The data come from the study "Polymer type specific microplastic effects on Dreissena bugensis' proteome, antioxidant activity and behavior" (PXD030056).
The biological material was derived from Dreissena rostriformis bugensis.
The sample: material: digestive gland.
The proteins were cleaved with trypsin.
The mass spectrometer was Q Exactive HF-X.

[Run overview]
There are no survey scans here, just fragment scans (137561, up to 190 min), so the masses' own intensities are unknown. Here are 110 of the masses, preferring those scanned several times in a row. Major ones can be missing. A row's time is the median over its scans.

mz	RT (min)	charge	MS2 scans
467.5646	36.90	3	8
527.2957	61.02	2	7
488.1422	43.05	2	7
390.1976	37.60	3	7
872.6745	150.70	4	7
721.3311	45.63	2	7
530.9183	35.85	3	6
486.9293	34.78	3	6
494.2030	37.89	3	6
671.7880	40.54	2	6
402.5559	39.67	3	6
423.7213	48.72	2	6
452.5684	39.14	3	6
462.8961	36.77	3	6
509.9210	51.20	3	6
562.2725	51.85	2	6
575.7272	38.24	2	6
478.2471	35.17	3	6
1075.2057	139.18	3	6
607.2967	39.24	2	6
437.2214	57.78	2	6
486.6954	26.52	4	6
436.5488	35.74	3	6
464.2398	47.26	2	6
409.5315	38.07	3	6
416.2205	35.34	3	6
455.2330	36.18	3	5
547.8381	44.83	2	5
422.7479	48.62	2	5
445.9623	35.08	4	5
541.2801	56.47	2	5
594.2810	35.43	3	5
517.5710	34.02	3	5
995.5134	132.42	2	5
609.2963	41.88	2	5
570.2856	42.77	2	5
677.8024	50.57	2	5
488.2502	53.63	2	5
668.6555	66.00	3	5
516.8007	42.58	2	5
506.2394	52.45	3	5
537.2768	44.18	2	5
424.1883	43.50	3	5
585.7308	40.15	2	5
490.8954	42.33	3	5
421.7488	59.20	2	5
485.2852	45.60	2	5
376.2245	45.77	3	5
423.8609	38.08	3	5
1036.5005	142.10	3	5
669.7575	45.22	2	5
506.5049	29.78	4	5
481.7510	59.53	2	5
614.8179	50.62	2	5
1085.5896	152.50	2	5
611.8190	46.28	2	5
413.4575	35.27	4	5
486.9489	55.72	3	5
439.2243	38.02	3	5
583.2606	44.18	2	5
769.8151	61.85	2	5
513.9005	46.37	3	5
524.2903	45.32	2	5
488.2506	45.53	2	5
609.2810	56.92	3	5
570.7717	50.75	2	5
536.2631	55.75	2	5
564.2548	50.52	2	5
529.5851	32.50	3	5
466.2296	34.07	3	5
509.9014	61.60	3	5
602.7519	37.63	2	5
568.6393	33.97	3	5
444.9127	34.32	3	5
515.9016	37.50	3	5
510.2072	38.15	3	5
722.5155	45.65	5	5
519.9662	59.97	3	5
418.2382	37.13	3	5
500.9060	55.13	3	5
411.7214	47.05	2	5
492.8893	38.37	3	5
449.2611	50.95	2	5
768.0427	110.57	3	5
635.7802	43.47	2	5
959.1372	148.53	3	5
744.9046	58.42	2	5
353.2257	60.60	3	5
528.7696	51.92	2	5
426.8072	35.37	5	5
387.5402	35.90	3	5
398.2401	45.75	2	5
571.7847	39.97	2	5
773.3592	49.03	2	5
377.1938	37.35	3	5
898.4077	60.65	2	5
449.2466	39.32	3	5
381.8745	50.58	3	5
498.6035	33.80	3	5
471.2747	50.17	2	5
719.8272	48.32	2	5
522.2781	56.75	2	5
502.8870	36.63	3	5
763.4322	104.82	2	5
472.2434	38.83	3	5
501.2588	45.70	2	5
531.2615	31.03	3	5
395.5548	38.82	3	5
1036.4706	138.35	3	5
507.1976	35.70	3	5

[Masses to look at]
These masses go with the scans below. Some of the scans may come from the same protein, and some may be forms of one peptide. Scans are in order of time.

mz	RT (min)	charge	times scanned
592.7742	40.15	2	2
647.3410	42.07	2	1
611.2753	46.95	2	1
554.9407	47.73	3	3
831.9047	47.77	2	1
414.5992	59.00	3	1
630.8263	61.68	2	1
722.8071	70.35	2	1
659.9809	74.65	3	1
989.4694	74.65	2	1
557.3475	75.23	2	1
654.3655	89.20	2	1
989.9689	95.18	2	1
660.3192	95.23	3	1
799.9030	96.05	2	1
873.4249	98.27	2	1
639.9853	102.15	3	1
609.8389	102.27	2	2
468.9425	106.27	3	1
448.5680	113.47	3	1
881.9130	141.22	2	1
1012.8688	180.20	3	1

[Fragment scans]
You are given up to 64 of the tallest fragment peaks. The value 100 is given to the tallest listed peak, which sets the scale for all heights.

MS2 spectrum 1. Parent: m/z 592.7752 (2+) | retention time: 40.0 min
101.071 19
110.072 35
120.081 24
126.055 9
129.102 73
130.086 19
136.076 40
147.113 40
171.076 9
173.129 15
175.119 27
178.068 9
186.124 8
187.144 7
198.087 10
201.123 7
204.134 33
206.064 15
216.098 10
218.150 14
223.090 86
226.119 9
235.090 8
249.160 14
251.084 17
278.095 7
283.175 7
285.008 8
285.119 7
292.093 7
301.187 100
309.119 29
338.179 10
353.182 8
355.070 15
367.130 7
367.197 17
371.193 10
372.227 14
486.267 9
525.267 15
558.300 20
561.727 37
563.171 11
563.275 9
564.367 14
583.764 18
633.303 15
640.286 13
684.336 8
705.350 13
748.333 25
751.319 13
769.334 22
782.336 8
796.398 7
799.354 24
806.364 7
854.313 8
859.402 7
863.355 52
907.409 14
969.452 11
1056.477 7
Sequence: QSSIEDGTYGK [99%]
Ion assignments: {"147.113": "y1 +K", "204.134": "y2 +G", "367.197": "y3 +Y", "525.267": "y5 +GT", "640.286": "y6 +D", "769.334": "y7 +E", "969.452": "y9 +SI", "1056.477": "y10 +S", "216.098": "b2 +QS", "129.102": "y1-H2O", "130.086": "y1-NH3", "186.124": "y2-H2O", "751.319": "y7-H2O", "198.087": "b2-H2O", "285.119": "b3-H2O", "101.071": "a1", "583.764": "prec-H2O++", "136.076": "immonium Y"}

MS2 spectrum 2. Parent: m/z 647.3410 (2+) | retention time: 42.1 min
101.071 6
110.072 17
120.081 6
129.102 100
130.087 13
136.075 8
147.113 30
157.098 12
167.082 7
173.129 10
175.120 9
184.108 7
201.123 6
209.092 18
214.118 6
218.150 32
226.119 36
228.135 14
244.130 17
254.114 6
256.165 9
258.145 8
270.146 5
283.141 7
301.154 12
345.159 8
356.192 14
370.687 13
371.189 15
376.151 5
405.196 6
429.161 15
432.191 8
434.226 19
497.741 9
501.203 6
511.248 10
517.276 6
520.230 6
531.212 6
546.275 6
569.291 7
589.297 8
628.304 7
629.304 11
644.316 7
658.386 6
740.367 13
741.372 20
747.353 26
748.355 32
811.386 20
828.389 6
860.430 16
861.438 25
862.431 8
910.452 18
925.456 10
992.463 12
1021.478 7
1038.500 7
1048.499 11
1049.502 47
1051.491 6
Sequence: GVVQVYKDEEK [99%]
Ion assignments: {"147.113": "y1 +K", "405.196": "y3 +EE", "520.230": "y4 +D", "811.386": "y6 +YK", "910.452": "y7 +V", "1038.500": "y8 +Q", "569.291": "y9++ +V", "157.098": "b2 +GV", "256.165": "b3 +V", "130.087": "y1-NH3", "258.145": "y2-H2O", "1021.478": "y8-NH3", "511.248": "y8-NH3++", "129.102": "a2", "101.071": "immonium Q", "136.075": "immonium Y"}

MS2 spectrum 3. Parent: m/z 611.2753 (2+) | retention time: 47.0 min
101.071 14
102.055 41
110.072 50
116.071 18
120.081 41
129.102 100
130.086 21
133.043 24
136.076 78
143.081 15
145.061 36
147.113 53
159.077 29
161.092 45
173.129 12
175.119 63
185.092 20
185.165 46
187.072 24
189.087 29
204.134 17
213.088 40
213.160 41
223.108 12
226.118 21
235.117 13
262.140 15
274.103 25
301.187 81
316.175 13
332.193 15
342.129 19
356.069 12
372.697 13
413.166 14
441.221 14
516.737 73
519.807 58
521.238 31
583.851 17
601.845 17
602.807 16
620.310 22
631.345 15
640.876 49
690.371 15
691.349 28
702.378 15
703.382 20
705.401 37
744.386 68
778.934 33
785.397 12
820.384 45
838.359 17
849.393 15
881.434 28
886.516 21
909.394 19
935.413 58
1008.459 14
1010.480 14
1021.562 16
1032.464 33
Sequence: TSPDEAVC(cam)VDK isolated at M+1 [99%]
Ion assignments: {"147.113": "y1 +K", "262.140": "y2 +D", "521.238": "y4 +C(cam)V", "620.310": "y5 +V", "691.349": "y6 +A", "820.384": "y7 +E", "935.413": "y8 +D", "1032.464": "y9 +P", "516.737": "y9++", "189.087": "b2 +TS", "129.102": "y1-H2O", "130.086": "y1-NH3", "161.092": "a2", "342.129": "int. PDE", "413.166": "int. PDEA", "102.055": "immonium E", "133.043": "immonium C(cam)"}

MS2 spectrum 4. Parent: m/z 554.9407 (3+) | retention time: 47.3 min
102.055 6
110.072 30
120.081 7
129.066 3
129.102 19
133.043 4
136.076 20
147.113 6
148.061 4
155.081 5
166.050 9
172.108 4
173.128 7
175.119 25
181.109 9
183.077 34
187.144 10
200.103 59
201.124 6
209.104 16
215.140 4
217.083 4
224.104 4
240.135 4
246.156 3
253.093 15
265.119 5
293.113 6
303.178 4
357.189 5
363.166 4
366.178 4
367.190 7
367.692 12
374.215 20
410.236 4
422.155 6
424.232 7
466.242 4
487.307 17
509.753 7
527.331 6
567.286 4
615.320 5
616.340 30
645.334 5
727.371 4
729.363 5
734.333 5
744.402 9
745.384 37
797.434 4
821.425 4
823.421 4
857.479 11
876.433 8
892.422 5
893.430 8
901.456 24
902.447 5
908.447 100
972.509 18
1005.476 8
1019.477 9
Sequence: LSEAEKEFNQGGPTR [90%]
Ion assignments: {"175.119": "y1 +R", "615.320": "y6", "729.363": "y7 +N", "876.433": "y8 +F", "1005.476": "y9 +E", "567.286": "y10++ +K", "201.124": "b2 +LS", "173.128": "a2", "102.055": "immonium E", "120.081": "immonium F"}
Further peaks fit a co-eluting peptide: AQYEEIAQR, charge 2, m/z 554.27; its peaks: b2 200.103, y2 303.178, b3 363.166, y3 374.215, y5 616.340, b6 734.333, y6 745.384, y7 908.447

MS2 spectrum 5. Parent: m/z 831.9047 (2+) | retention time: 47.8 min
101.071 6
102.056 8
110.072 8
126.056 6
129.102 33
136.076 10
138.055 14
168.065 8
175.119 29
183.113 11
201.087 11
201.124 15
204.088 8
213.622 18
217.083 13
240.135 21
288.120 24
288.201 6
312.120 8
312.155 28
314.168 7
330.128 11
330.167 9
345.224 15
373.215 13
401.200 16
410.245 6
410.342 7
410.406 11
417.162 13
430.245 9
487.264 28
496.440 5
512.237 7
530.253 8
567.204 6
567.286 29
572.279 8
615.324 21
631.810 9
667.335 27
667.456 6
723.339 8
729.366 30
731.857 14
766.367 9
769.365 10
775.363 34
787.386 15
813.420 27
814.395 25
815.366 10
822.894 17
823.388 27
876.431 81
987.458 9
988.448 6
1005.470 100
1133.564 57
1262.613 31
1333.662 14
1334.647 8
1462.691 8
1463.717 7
The same neutral mass as scan 4, in a different charge state and at about the same time. Recurring here: scan 4's b2, y1, y6, y7, y8, y9 and y10++.
Sequence: LSEAEKEFNQGGPTR [99%]
Ion assignments: {"175.119": "y1 +R", "373.215": "y3 +PT", "430.245": "y4 +G", "487.264": "y5 +G", "615.324": "y6 +Q", "729.366": "y7 +N", "876.431": "y8 +F", "1005.470": "y9 +E", "1133.564": "y10 +K", "567.286": "y10++", "1262.613": "y11 +E", "631.810": "y11++", "1333.662": "y12 +A", "667.335": "y12++", "1462.691": "y13 +E", "731.857": "y13++", "775.363": "y14++ +S", "201.124": "b2 +LS", "330.167": "b3 +E", "401.200": "b4 +A", "530.253": "b5 +E", "787.386": "b7 +KE", "987.458": "y9-H2O", "988.448": "y9-NH3", "723.339": "y13-NH3++", "766.367": "y14-H2O++", "183.113": "b2-H2O", "312.155": "b3-H2O", "512.237": "b5-H2O", "769.365": "b7-H2O", "822.894": "prec-H2O++", "823.388": "prec-NH3++", "201.087": "int. EA", "217.083": "int. SE", "288.120": "int. SEA", "312.120": "int. EAE-H2O", "330.128": "int. EAE", "417.162": "int. SEAE", "101.071": "immonium Q", "102.056": "immonium E"}

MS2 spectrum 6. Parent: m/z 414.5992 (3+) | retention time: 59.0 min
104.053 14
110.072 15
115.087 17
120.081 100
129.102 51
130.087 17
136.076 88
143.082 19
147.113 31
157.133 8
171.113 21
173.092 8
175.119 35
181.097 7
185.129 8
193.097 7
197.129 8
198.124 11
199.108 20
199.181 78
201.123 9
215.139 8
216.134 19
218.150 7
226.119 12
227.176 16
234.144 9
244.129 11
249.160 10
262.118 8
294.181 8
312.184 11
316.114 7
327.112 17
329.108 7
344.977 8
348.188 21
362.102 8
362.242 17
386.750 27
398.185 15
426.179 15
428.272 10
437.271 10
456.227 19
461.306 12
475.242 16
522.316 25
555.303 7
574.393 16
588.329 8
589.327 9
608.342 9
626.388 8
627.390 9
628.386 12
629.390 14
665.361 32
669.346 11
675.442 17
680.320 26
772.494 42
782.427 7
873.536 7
Sequence: LIAATPTLVSKK [98%]
Ion assignments: {"147.113": "y1 +K", "362.242": "y3 +SK", "461.306": "y4 +V", "574.393": "y5 +L", "675.442": "y6 +T", "772.494": "y7 +P", "386.750": "y7++", "873.536": "y8 +T", "437.271": "y8++", "227.176": "b2 +LI", "129.102": "y1-H2O", "130.087": "y1-NH3", "428.272": "y8-H2O++", "199.181": "a2", "226.119": "int. AAT-H2O", "244.129": "int. AAT", "626.388": "int. PTLVSK"}

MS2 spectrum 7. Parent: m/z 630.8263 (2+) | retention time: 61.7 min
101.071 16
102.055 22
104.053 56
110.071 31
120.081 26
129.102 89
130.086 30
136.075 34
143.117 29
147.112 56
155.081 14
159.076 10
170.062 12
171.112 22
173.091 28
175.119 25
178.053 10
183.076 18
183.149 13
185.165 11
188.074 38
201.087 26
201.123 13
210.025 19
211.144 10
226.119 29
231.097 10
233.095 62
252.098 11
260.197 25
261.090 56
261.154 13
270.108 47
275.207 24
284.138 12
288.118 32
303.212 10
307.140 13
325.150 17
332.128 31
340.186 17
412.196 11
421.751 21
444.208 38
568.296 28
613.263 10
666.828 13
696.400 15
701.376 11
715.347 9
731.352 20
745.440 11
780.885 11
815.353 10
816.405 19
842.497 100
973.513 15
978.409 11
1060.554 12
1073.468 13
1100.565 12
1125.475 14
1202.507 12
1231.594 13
Sequence: EASMPLELDKK [90%]
Ion assignments: {"147.112": "y1 +K", "275.207": "y2 +K", "745.440": "y6", "842.497": "y7 +P", "421.751": "y7++", "201.087": "b2 +EA", "288.118": "b3 +S", "129.102": "y1-H2O", "130.086": "y1-NH3", "183.076": "b2-H2O", "270.108": "b3-H2O", "102.055": "a1", "173.091": "a2", "340.186": "int. PLE", "568.296": "int. PLELD", "104.053": "immonium M"}

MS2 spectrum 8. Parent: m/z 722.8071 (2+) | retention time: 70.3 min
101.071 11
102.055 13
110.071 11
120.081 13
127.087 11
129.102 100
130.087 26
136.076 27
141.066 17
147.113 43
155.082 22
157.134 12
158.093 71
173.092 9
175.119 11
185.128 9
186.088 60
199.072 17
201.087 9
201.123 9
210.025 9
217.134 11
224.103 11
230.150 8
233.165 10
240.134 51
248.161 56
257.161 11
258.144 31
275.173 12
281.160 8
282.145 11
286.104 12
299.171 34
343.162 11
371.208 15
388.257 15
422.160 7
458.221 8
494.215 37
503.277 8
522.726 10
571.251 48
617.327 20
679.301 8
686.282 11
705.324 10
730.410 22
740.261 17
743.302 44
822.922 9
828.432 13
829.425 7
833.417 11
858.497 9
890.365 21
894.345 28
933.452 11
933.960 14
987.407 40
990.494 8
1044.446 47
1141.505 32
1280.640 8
Sequence: ESSPGPFGC(cam)YDTK [99%]
Ion assignments: {"147.113": "y1 +K", "248.161": "y2 +T", "686.282": "y5 +C(cam)YD", "743.302": "y6 +G", "890.365": "y7 +F", "494.215": "y8++ +P", "1044.446": "y9 +G", "522.726": "y9++", "1141.505": "y10 +P", "571.251": "y10++", "129.102": "y1-H2O", "130.087": "y1-NH3", "230.150": "y2-H2O", "199.072": "b2-H2O", "286.104": "b3-H2O", "102.055": "a1", "120.081": "immonium F", "136.076": "immonium Y"}

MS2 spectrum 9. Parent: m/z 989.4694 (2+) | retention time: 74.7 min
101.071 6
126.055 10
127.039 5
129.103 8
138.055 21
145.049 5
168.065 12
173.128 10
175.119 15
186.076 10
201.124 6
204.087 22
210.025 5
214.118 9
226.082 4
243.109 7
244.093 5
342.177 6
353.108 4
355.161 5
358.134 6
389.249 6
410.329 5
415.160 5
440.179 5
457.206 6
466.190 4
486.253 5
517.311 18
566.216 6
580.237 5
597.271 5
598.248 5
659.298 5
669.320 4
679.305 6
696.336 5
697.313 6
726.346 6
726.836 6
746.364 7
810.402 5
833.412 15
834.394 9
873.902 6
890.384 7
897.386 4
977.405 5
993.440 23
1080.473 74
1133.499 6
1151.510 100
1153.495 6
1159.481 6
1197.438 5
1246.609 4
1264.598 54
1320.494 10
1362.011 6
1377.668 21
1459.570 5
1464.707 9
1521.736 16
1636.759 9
Sequence: VNQDGSLLASC(cam)SNDQTLR [99%]
Ion assignments: {"175.119": "y1 +R", "389.249": "y3 +TL", "517.311": "y4 +Q", "833.412": "y7 +SND", "993.440": "y8 +C(cam)", "1080.473": "y9 +S", "1151.510": "y10 +A", "1264.598": "y11 +L", "1377.668": "y12 +L", "1464.707": "y13 +S", "1521.736": "y14 +G", "1636.759": "y15 +D", "214.118": "b2 +VN", "342.177": "b3 +Q", "457.206": "b4 +D", "1133.499": "y10-H2O", "873.902": "y16-H2O++", "440.179": "b4-NH3", "696.336": "b7-H2O", "697.313": "b7-NH3", "810.402": "b8-NH3", "173.128": "int. SL-CO", "201.124": "int. SL", "243.109": "int. NQ", "244.093": "int. QD", "358.134": "int. NQD", "415.160": "int. NQDG", "101.071": "immonium Q"}

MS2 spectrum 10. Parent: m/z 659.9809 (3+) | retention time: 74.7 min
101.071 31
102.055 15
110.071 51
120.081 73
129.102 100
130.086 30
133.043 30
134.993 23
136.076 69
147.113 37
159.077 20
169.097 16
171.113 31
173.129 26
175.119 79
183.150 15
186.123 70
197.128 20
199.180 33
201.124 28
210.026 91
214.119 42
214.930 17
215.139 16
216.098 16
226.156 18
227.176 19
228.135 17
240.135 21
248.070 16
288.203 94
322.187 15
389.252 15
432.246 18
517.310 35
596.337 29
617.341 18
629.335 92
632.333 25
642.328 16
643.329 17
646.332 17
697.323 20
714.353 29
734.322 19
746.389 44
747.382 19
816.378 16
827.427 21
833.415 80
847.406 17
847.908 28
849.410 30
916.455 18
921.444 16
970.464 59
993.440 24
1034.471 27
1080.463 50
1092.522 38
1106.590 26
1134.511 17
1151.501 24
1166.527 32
Same neutral mass as scan 9, in a different charge state and at about the same time. Shared peaks include scan 9's b2, y1, y3, y4, y7, y8, y9 and y10.
Sequence: VNQDGSLLASC(cam)SNDQTLR [99%]
Ion assignments: {"175.119": "y1 +R", "288.203": "y2 +L", "389.252": "y3 +T", "517.310": "y4 +Q", "632.333": "y5 +D", "746.389": "y6 +N", "833.415": "y7 +S", "993.440": "y8 +C(cam)", "1080.463": "y9 +S", "1151.501": "y10 +A", "214.119": "b2 +VN", "714.353": "b7", "827.427": "b8 +L", "816.378": "y7-NH3", "697.323": "b7-NH3", "186.123": "a2", "101.071": "immonium Q", "133.043": "immonium C(cam)"}

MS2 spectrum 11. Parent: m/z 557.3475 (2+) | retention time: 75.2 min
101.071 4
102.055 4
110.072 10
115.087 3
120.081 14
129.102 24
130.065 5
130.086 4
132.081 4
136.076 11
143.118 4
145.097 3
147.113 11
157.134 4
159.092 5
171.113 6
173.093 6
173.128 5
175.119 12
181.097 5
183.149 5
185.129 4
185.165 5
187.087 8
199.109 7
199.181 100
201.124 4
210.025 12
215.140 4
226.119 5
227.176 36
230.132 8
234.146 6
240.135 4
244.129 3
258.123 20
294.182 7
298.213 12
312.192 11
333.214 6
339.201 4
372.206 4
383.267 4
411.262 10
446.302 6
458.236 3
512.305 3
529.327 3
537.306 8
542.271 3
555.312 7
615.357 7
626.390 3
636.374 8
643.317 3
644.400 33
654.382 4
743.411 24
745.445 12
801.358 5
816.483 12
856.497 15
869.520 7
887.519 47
Compared with scan 6, the neutral mass is about 128.10 Da lighter. Shared peaks include that scan's b2 and y1. Moved by the same mass: that scan's y3 to 234.146 (y2 here), y4 to 333.214 (y3 here), y5 to 446.302 (y4 here), y7 to 644.400 (y6 here), y8 to 745.445 (y7 here).
Sequence: LIAATPTLVSK [99%]
Ion assignments: {"147.113": "y1 +K", "234.146": "y2 +S", "333.214": "y3 +V", "446.302": "y4 +L", "644.400": "y6 +PT", "745.445": "y7 +T", "816.483": "y8 +A", "887.519": "y9 +A", "227.176": "b2 +LI", "298.213": "b3 +A", "129.102": "y1-H2O", "130.086": "y1-NH3", "626.390": "y6-H2O", "869.520": "y9-H2O", "199.181": "a2", "145.097": "int. AT-CO", "157.134": "int. IA-CO", "171.113": "int. TP-CO", "173.093": "int. AT", "181.097": "int. TP-H2O", "185.129": "int. IA", "199.109": "int. TP", "215.140": "int. TL", "226.119": "int. AAT-H2O", "244.129": "int. AAT", "294.182": "int. PTL-H2O", "312.192": "int. PTL", "411.262": "int. PTLV"}

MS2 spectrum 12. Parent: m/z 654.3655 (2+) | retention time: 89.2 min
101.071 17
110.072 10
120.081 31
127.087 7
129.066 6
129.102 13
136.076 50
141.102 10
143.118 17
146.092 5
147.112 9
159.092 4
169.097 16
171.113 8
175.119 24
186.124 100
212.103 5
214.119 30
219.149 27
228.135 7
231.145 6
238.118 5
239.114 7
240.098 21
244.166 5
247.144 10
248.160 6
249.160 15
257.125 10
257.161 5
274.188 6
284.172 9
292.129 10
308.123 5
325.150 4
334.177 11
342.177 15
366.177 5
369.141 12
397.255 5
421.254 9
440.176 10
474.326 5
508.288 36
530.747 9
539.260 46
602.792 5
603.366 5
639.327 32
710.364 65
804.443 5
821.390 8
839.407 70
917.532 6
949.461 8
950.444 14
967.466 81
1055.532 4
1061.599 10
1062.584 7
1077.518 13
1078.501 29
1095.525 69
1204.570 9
Sequence: VFSASNVELITK [90%]
Ion assignments: {"147.112": "y1 +K", "248.160": "y2 +T", "474.326": "y4 +LI", "603.366": "y5 +E", "1061.599": "y10", "247.144": "b2 +VF", "334.177": "b3 +S", "129.102": "y1-H2O", "219.149": "a2", "120.081": "immonium F"}

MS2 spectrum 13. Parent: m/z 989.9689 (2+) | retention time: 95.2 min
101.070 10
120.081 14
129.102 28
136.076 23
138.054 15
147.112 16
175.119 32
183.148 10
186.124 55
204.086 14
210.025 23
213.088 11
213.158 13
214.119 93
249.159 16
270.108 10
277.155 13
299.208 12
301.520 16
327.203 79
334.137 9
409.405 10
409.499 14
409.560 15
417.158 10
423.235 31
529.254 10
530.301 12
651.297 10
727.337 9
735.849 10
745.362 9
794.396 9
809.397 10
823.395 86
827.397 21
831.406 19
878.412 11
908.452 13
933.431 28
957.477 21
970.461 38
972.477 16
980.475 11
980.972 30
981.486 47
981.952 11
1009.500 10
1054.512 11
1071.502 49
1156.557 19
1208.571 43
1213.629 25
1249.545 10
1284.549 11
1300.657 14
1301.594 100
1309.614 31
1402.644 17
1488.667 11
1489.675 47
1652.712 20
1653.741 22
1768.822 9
Sequence: LPDGSSLTHTFPSTDTFR [90%]
Ion assignments: {"175.119": "y1 +R", "423.235": "y3 +TF", "823.395": "y7", "970.461": "y8 +F", "1071.502": "y9 +T", "1208.571": "y10 +H", "1309.614": "y11 +T", "827.397": "y15++", "1768.822": "y16 +D", "933.431": "y17++ +P", "908.452": "b9", "1009.500": "b10 +T", "1156.557": "b11 +F", "183.148": "a2", "980.972": "prec-H2O++", "270.108": "int. PDG", "120.081": "immonium F"}

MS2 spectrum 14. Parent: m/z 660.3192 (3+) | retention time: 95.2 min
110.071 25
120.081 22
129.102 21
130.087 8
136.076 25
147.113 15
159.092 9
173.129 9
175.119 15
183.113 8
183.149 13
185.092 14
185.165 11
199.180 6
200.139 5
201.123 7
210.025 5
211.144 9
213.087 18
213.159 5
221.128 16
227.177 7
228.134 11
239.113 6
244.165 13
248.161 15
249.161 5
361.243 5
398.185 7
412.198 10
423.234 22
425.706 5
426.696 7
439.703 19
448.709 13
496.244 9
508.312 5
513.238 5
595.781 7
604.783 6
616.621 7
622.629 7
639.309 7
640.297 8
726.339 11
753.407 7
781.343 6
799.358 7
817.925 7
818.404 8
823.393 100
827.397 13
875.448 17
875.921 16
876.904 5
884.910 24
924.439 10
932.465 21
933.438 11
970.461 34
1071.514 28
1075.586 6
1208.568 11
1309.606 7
Same neutral mass as scan 13, at another charge and at about the same time. Recurring here: that scan's y3, y7, y8, y9, y10, y11, y15++ and y17++.
Sequence: LPDGSSLTHTFPSTDTFR [99%]
Ion assignments: {"175.119": "y1 +R", "423.234": "y3 +TF", "639.309": "y5 +TD", "726.339": "y6 +S", "823.393": "y7 +P", "412.198": "y7++", "970.461": "y8 +F", "1071.514": "y9 +T", "1208.568": "y10 +H", "604.783": "y10++", "1309.606": "y11 +T", "827.397": "y15++", "884.910": "y16++ +D", "933.438": "y17++ +P", "622.629": "y17+++", "211.144": "b2 +LP", "595.781": "y10-H2O++", "924.439": "y17-H2O++", "496.244": "b10-H2O++", "183.149": "a2", "173.129": "int. SL-CO", "183.113": "int. SL-H2O", "185.092": "int. PS", "201.123": "int. SL", "213.087": "int. PD", "239.113": "int. TH", "110.071": "immonium H", "120.081": "immonium F"}

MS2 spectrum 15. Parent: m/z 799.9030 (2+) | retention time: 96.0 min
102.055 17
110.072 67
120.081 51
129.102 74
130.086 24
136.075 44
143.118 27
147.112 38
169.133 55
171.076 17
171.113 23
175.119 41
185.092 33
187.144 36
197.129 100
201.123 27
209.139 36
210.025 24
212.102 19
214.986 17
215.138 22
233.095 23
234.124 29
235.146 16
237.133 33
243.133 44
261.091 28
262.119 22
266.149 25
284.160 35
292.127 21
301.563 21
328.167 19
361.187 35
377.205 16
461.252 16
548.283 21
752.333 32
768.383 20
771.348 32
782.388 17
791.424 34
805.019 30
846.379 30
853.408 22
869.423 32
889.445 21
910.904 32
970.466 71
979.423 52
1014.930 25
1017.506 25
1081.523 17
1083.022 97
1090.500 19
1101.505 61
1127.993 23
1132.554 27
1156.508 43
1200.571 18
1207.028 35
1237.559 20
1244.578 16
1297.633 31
Sequence: LTSPVMTTYLDTEK [99%]
Ion assignments: {"147.112": "y1 +K", "377.205": "y3 +TE", "768.383": "y6 +YLD", "869.423": "y7 +T", "970.466": "y8 +T", "1101.505": "y9 +M", "1200.571": "y10 +V", "1297.633": "y11 +P", "215.138": "b2 +LT", "129.102": "y1-H2O", "130.086": "y1-NH3", "197.129": "b2-H2O", "284.160": "b3-H2O", "187.144": "a2", "328.167": "int. PVM", "102.055": "immonium E", "136.075": "immonium Y"}

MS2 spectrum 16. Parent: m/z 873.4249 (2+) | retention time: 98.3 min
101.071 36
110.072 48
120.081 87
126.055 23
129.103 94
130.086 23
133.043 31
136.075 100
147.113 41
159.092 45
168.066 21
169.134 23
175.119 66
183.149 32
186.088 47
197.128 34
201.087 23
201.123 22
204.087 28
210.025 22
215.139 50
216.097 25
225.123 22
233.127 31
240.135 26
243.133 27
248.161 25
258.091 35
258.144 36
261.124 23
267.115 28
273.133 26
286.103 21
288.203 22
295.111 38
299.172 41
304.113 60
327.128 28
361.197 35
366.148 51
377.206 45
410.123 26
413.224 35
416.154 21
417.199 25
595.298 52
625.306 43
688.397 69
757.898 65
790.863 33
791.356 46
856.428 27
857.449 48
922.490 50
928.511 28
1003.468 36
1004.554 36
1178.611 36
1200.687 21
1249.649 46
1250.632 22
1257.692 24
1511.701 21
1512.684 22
Sequence: YMAMAQQSFPTITTR [95%]
Ion assignments: {"175.119": "y1 +R", "688.397": "y6", "922.490": "y8 +SF", "1178.611": "y10 +QQ", "1249.649": "y11 +A", "295.111": "b2 +YM", "366.148": "b3 +A", "267.115": "a2", "101.071": "immonium Q", "120.081": "immonium F", "136.075": "immonium Y"}

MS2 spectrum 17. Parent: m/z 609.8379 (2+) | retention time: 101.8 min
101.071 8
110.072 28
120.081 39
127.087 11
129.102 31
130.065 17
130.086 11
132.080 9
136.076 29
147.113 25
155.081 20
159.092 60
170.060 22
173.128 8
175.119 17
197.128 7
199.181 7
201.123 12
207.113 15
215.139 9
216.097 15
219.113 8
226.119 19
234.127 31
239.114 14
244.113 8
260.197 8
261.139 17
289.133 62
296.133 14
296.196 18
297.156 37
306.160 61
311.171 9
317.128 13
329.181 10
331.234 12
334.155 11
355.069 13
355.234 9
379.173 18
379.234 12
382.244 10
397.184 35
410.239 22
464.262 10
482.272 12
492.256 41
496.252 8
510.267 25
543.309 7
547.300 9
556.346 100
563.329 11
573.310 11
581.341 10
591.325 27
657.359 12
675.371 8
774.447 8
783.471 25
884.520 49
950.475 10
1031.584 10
Sequence: WFTGGIPQAIK isolated at M+1 [99%]
Ion assignments: {"147.113": "y1 +K", "260.197": "y2 +I", "331.234": "y3 +A", "556.346": "y5 +PQ", "783.471": "y8 +GGI", "884.520": "y9 +T", "1031.584": "y10 +F", "334.155": "b2 +WF", "129.102": "y1-H2O", "130.086": "y1-NH3", "306.160": "a2", "216.097": "int. TGG", "297.156": "int. PQA", "329.181": "int. TGGI", "410.239": "int. IPQA", "101.071": "immonium Q", "120.081": "immonium F", "159.092": "immonium W"}

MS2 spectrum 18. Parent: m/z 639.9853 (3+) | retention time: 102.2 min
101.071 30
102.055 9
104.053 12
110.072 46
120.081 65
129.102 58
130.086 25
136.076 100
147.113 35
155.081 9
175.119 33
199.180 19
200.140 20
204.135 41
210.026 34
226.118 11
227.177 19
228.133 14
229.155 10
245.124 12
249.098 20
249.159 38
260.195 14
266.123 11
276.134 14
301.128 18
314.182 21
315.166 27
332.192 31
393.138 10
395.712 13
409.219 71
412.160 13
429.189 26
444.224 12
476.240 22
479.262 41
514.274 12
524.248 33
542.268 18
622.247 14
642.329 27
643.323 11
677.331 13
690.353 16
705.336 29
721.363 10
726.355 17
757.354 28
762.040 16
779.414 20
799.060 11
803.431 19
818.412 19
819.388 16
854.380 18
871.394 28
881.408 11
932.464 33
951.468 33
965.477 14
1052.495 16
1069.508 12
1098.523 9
Sequence: IYQHYLNLNDYFQGK isolated at M+2 [99%]
Ion assignments: {"147.113": "y1 +K", "204.135": "y2 +G", "332.192": "y3 +Q", "479.262": "y4 +F", "642.329": "y5 +Y", "757.354": "y6 +D", "871.394": "y7 +N", "1098.523": "y9 +NL", "542.268": "b4", "705.336": "b5 +Y", "818.412": "b6 +L", "932.464": "b7 +N", "129.102": "y1-H2O", "130.086": "y1-NH3", "314.182": "y3-H2O", "315.166": "y3-NH3", "514.274": "b8-H2O++", "249.159": "a2", "200.140": "int. LN-CO", "228.133": "int. LN", "266.123": "int. QH", "276.134": "int. FQ", "301.128": "int. HY", "393.138": "int. NDY", "429.189": "int. YQH", "101.071": "immonium Q", "110.072": "immonium H", "120.081": "immonium F", "136.076": "immonium Y"}

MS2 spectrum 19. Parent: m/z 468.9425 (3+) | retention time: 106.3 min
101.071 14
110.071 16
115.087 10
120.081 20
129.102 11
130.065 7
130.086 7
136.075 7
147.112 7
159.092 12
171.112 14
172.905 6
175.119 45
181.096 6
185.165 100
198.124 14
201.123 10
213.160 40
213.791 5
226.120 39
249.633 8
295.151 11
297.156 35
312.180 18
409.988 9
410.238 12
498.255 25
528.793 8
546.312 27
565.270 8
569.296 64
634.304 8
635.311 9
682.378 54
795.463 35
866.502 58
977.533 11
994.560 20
Sequence: LVTPQALLAWHR [99%]
Ion assignments: {"175.119": "y1 +R", "312.180": "y2 +H", "498.255": "y3 +W", "249.633": "y3++", "569.296": "y4 +A", "682.378": "y5 +L", "795.463": "y6 +L", "866.502": "y7 +A", "994.560": "y8 +Q", "546.312": "y9++ +P", "213.160": "b2 +LV", "295.151": "y2-NH3", "977.533": "y8-NH3", "185.165": "a2", "198.124": "int. PQ-CO", "201.123": "int. VT", "226.120": "int. PQ", "297.156": "int. PQA", "410.238": "int. PQAL", "101.071": "immonium Q", "110.071": "immonium H", "159.092": "immonium W"}

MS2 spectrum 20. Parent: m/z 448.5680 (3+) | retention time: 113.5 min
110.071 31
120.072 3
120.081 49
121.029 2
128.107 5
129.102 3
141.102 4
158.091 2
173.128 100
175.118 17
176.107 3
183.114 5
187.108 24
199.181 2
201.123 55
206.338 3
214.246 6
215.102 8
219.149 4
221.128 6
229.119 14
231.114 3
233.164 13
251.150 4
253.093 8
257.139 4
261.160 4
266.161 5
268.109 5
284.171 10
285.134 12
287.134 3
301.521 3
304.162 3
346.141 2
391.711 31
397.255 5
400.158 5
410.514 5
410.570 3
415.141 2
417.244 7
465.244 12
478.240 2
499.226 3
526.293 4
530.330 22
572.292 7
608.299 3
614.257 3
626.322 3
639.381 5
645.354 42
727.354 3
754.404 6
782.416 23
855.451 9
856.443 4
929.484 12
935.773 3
Sequence: SLDVFHDILER [99%]
Ion assignments: {"175.118": "y1 +R", "304.162": "y2 +E", "417.244": "y3 +L", "530.330": "y4 +I", "645.354": "y5 +D", "782.416": "y6 +H", "391.711": "y6++", "929.484": "y7 +F", "465.244": "y7++", "572.292": "y9++ +DV", "201.123": "b2 +SL", "158.091": "y1-NH3", "287.134": "y2-NH3", "183.114": "b2-H2O", "173.128": "a2", "187.108": "int. DV-CO", "215.102": "int. DV", "229.119": "int. LD", "253.093": "int. HD", "257.139": "int. FH-CO", "285.134": "int. FH", "400.158": "int. FHD", "499.226": "int. DVFH", "110.071": "immonium H", "120.081": "immonium F"}

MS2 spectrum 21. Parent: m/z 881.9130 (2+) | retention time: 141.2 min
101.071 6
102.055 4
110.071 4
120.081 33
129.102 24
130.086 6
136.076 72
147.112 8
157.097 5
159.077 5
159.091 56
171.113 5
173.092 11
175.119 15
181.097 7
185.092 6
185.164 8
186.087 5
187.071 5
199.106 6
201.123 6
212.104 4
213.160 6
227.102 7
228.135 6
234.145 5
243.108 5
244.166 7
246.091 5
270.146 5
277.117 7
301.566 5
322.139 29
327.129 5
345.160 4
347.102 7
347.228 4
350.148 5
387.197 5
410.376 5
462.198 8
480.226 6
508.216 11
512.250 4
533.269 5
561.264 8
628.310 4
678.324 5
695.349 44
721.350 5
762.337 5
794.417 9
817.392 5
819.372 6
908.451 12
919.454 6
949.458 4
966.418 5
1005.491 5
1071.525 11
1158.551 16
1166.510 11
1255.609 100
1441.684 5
Sequence: TGYWPSYNVPFFER [99%]
Ion assignments: {"175.119": "y1 +R", "695.349": "y5", "794.417": "y6 +V", "908.451": "y7 +N", "1071.525": "y8 +Y", "1158.551": "y9 +S", "1255.609": "y10 +P", "628.310": "y10++", "1441.684": "y11 +W", "721.350": "y11++", "159.077": "b2 +TG", "322.139": "b3 +Y", "508.216": "b4 +W", "678.324": "y5-NH3", "480.226": "a4", "157.097": "int. PS-CO", "185.092": "int. PS", "277.117": "int. FE", "350.148": "int. YW", "462.198": "int. PSYN", "561.264": "int. PSYNV", "102.055": "immonium E", "120.081": "immonium F", "136.076": "immonium Y", "159.091": "immonium W"}

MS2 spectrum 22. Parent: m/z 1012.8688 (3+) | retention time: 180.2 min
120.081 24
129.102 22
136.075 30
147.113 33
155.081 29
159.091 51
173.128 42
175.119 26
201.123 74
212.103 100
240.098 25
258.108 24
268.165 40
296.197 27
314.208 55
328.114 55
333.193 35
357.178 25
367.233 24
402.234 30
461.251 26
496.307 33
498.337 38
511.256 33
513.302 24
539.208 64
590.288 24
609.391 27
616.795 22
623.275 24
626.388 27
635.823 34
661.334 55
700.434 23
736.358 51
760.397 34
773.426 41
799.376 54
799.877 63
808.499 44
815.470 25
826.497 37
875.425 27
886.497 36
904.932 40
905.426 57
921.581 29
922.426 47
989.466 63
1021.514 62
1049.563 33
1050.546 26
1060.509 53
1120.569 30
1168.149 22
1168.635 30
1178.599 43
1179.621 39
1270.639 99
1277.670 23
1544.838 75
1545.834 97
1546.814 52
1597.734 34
Sequence: AIHDDALWVVEQIPGLVEYADTTPILR isolated at M+2 [98%]
Ion assignments: {"175.119": "y1 +R", "498.337": "y4 +PIL", "700.434": "y6 +TT", "815.470": "y7 +D", "886.497": "y8 +A", "1049.563": "y9 +Y", "1178.599": "y10 +E", "1277.670": "y11 +V", "1544.838": "y14 +PGL", "623.275": "b6", "736.358": "b7 +L", "922.426": "b8 +W", "1021.514": "b9 +V", "511.256": "b9++", "1120.569": "b10 +V", "268.165": "int. IPG", "357.178": "int. VEQ", "367.233": "int. PGLV", "136.075": "immonium Y", "159.091": "immonium W", "1545.834": "y14 isotope"}

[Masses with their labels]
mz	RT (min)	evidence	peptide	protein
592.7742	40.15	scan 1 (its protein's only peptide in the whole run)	QSSIEDGTYGK	Peroxisomal biogenesis factor 3 (A0A9D4B903) (rests on one peptide)
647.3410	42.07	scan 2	GVVQVYKDEEK	AMP deaminase (A0A9D3YM92)
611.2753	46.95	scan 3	TSPDEAVC(cam)VDK isolated at M+1	AMP deaminase (A0A9D3YM92)
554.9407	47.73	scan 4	LSEAEKEFNQGGPTR	Lissencephaly-1 homolog (A0A9D4M714)
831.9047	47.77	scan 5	LSEAEKEFNQGGPTR	Lissencephaly-1 homolog (A0A9D4M714)
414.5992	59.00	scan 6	LIAATPTLVSKK	Lipase (A0A9D4NG36)
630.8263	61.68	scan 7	EASMPLELDKK	Lissencephaly-1 homolog (A0A9D4M714)
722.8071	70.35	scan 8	ESSPGPFGC(cam)YDTK	Phospholipase B-like (A0A9D4LSB4)
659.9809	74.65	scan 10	VNQDGSLLASC(cam)SNDQTLR	Lissencephaly-1 homolog (A0A9D4M714)
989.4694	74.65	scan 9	VNQDGSLLASC(cam)SNDQTLR	Lissencephaly-1 homolog (A0A9D4M714)
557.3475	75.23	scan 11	LIAATPTLVSK	Lipase (A0A9D4NG36)
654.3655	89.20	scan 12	VFSASNVELITK	Ankyrin repeat domain-containing protein (A0A9D4N2V2)
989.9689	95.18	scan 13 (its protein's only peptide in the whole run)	LPDGSSLTHTFPSTDTFR	UBX domain-containing protein 4 (A0A9D3YIG0) (rests on one peptide)
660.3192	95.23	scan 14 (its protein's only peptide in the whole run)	LPDGSSLTHTFPSTDTFR	UBX domain-containing protein 4 (A0A9D3YIG0) (rests on one peptide)
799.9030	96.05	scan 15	LTSPVMTTYLDTEK	Ankyrin repeat domain-containing protein (A0A9D4N2V2)
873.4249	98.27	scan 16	YMAMAQQSFPTITTR	AMP deaminase (A0A9D3YM92)
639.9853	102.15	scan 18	IYQHYLNLNDYFQGK isolated at M+2	Phospholipase B-like (A0A9D4LSB4)
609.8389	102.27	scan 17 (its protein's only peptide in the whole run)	WFTGGIPQAIK isolated at M+1	UBX domain-containing protein 4 (A0A9D3YIG0) (rests on one peptide)
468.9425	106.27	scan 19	LVTPQALLAWHR	Phospholipase B-like (A0A9D4LSB4)
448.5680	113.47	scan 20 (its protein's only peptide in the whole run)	SLDVFHDILER	Cytochrome P450 (A0A9D4R252) (rests on one peptide)
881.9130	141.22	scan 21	TGYWPSYNVPFFER	Phospholipase B-like (A0A9D4LSB4)
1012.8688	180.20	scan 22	AIHDDALWVVEQIPGLVEYADTTPILR isolated at M+2	Phospholipase B-like (A0A9D4LSB4)

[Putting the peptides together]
- Scans 2, 3 and 16: 3 peptides of AMP deaminase (DPMN_078197, A0A9D3YM92, Dreissena polymorpha). These scans cover residues 83-97, 154-164 and 266-276 of its 705 residues.
- Scans 4, 5, 7, 9 and 10: 3 peptides of Lissencephaly-1 homolog (DPMN_033976, A0A9D4M714, Dreissena polymorpha). These scans cover residues 34-44, 70-84 and 240-257 of its 407 residues.
- Scans 6 and 11: 2 peptides of Lipase (DPMN_017237, A0A9D4NG36, Dreissena polymorpha). These scans cover residues 361-372 of its 404 residues.
- Scans 8, 18, 19, 21 and 22: 5 peptides of Phospholipase B-like (DPMN_026783, A0A9D4LSB4, Dreissena polymorpha). These scans cover residues 108-122, 318-329, 372-412 and 485-497 of its 554 residues.
- Scans 12 and 15: 2 peptides of Ankyrin repeat domain-containing protein (DPMN_010266, A0A9D4N2V2, Dreissena polymorpha). These scans cover residues 100-113 and 141-152 of its 474 residues.
- Scans 13, 14 and 17: 2 peptides of UBX domain-containing protein 4 (DPMN_076262, A0A9D3YIG0, Dreissena polymorpha). These scans cover residues 3-13 and 297-314 of its 355 residues.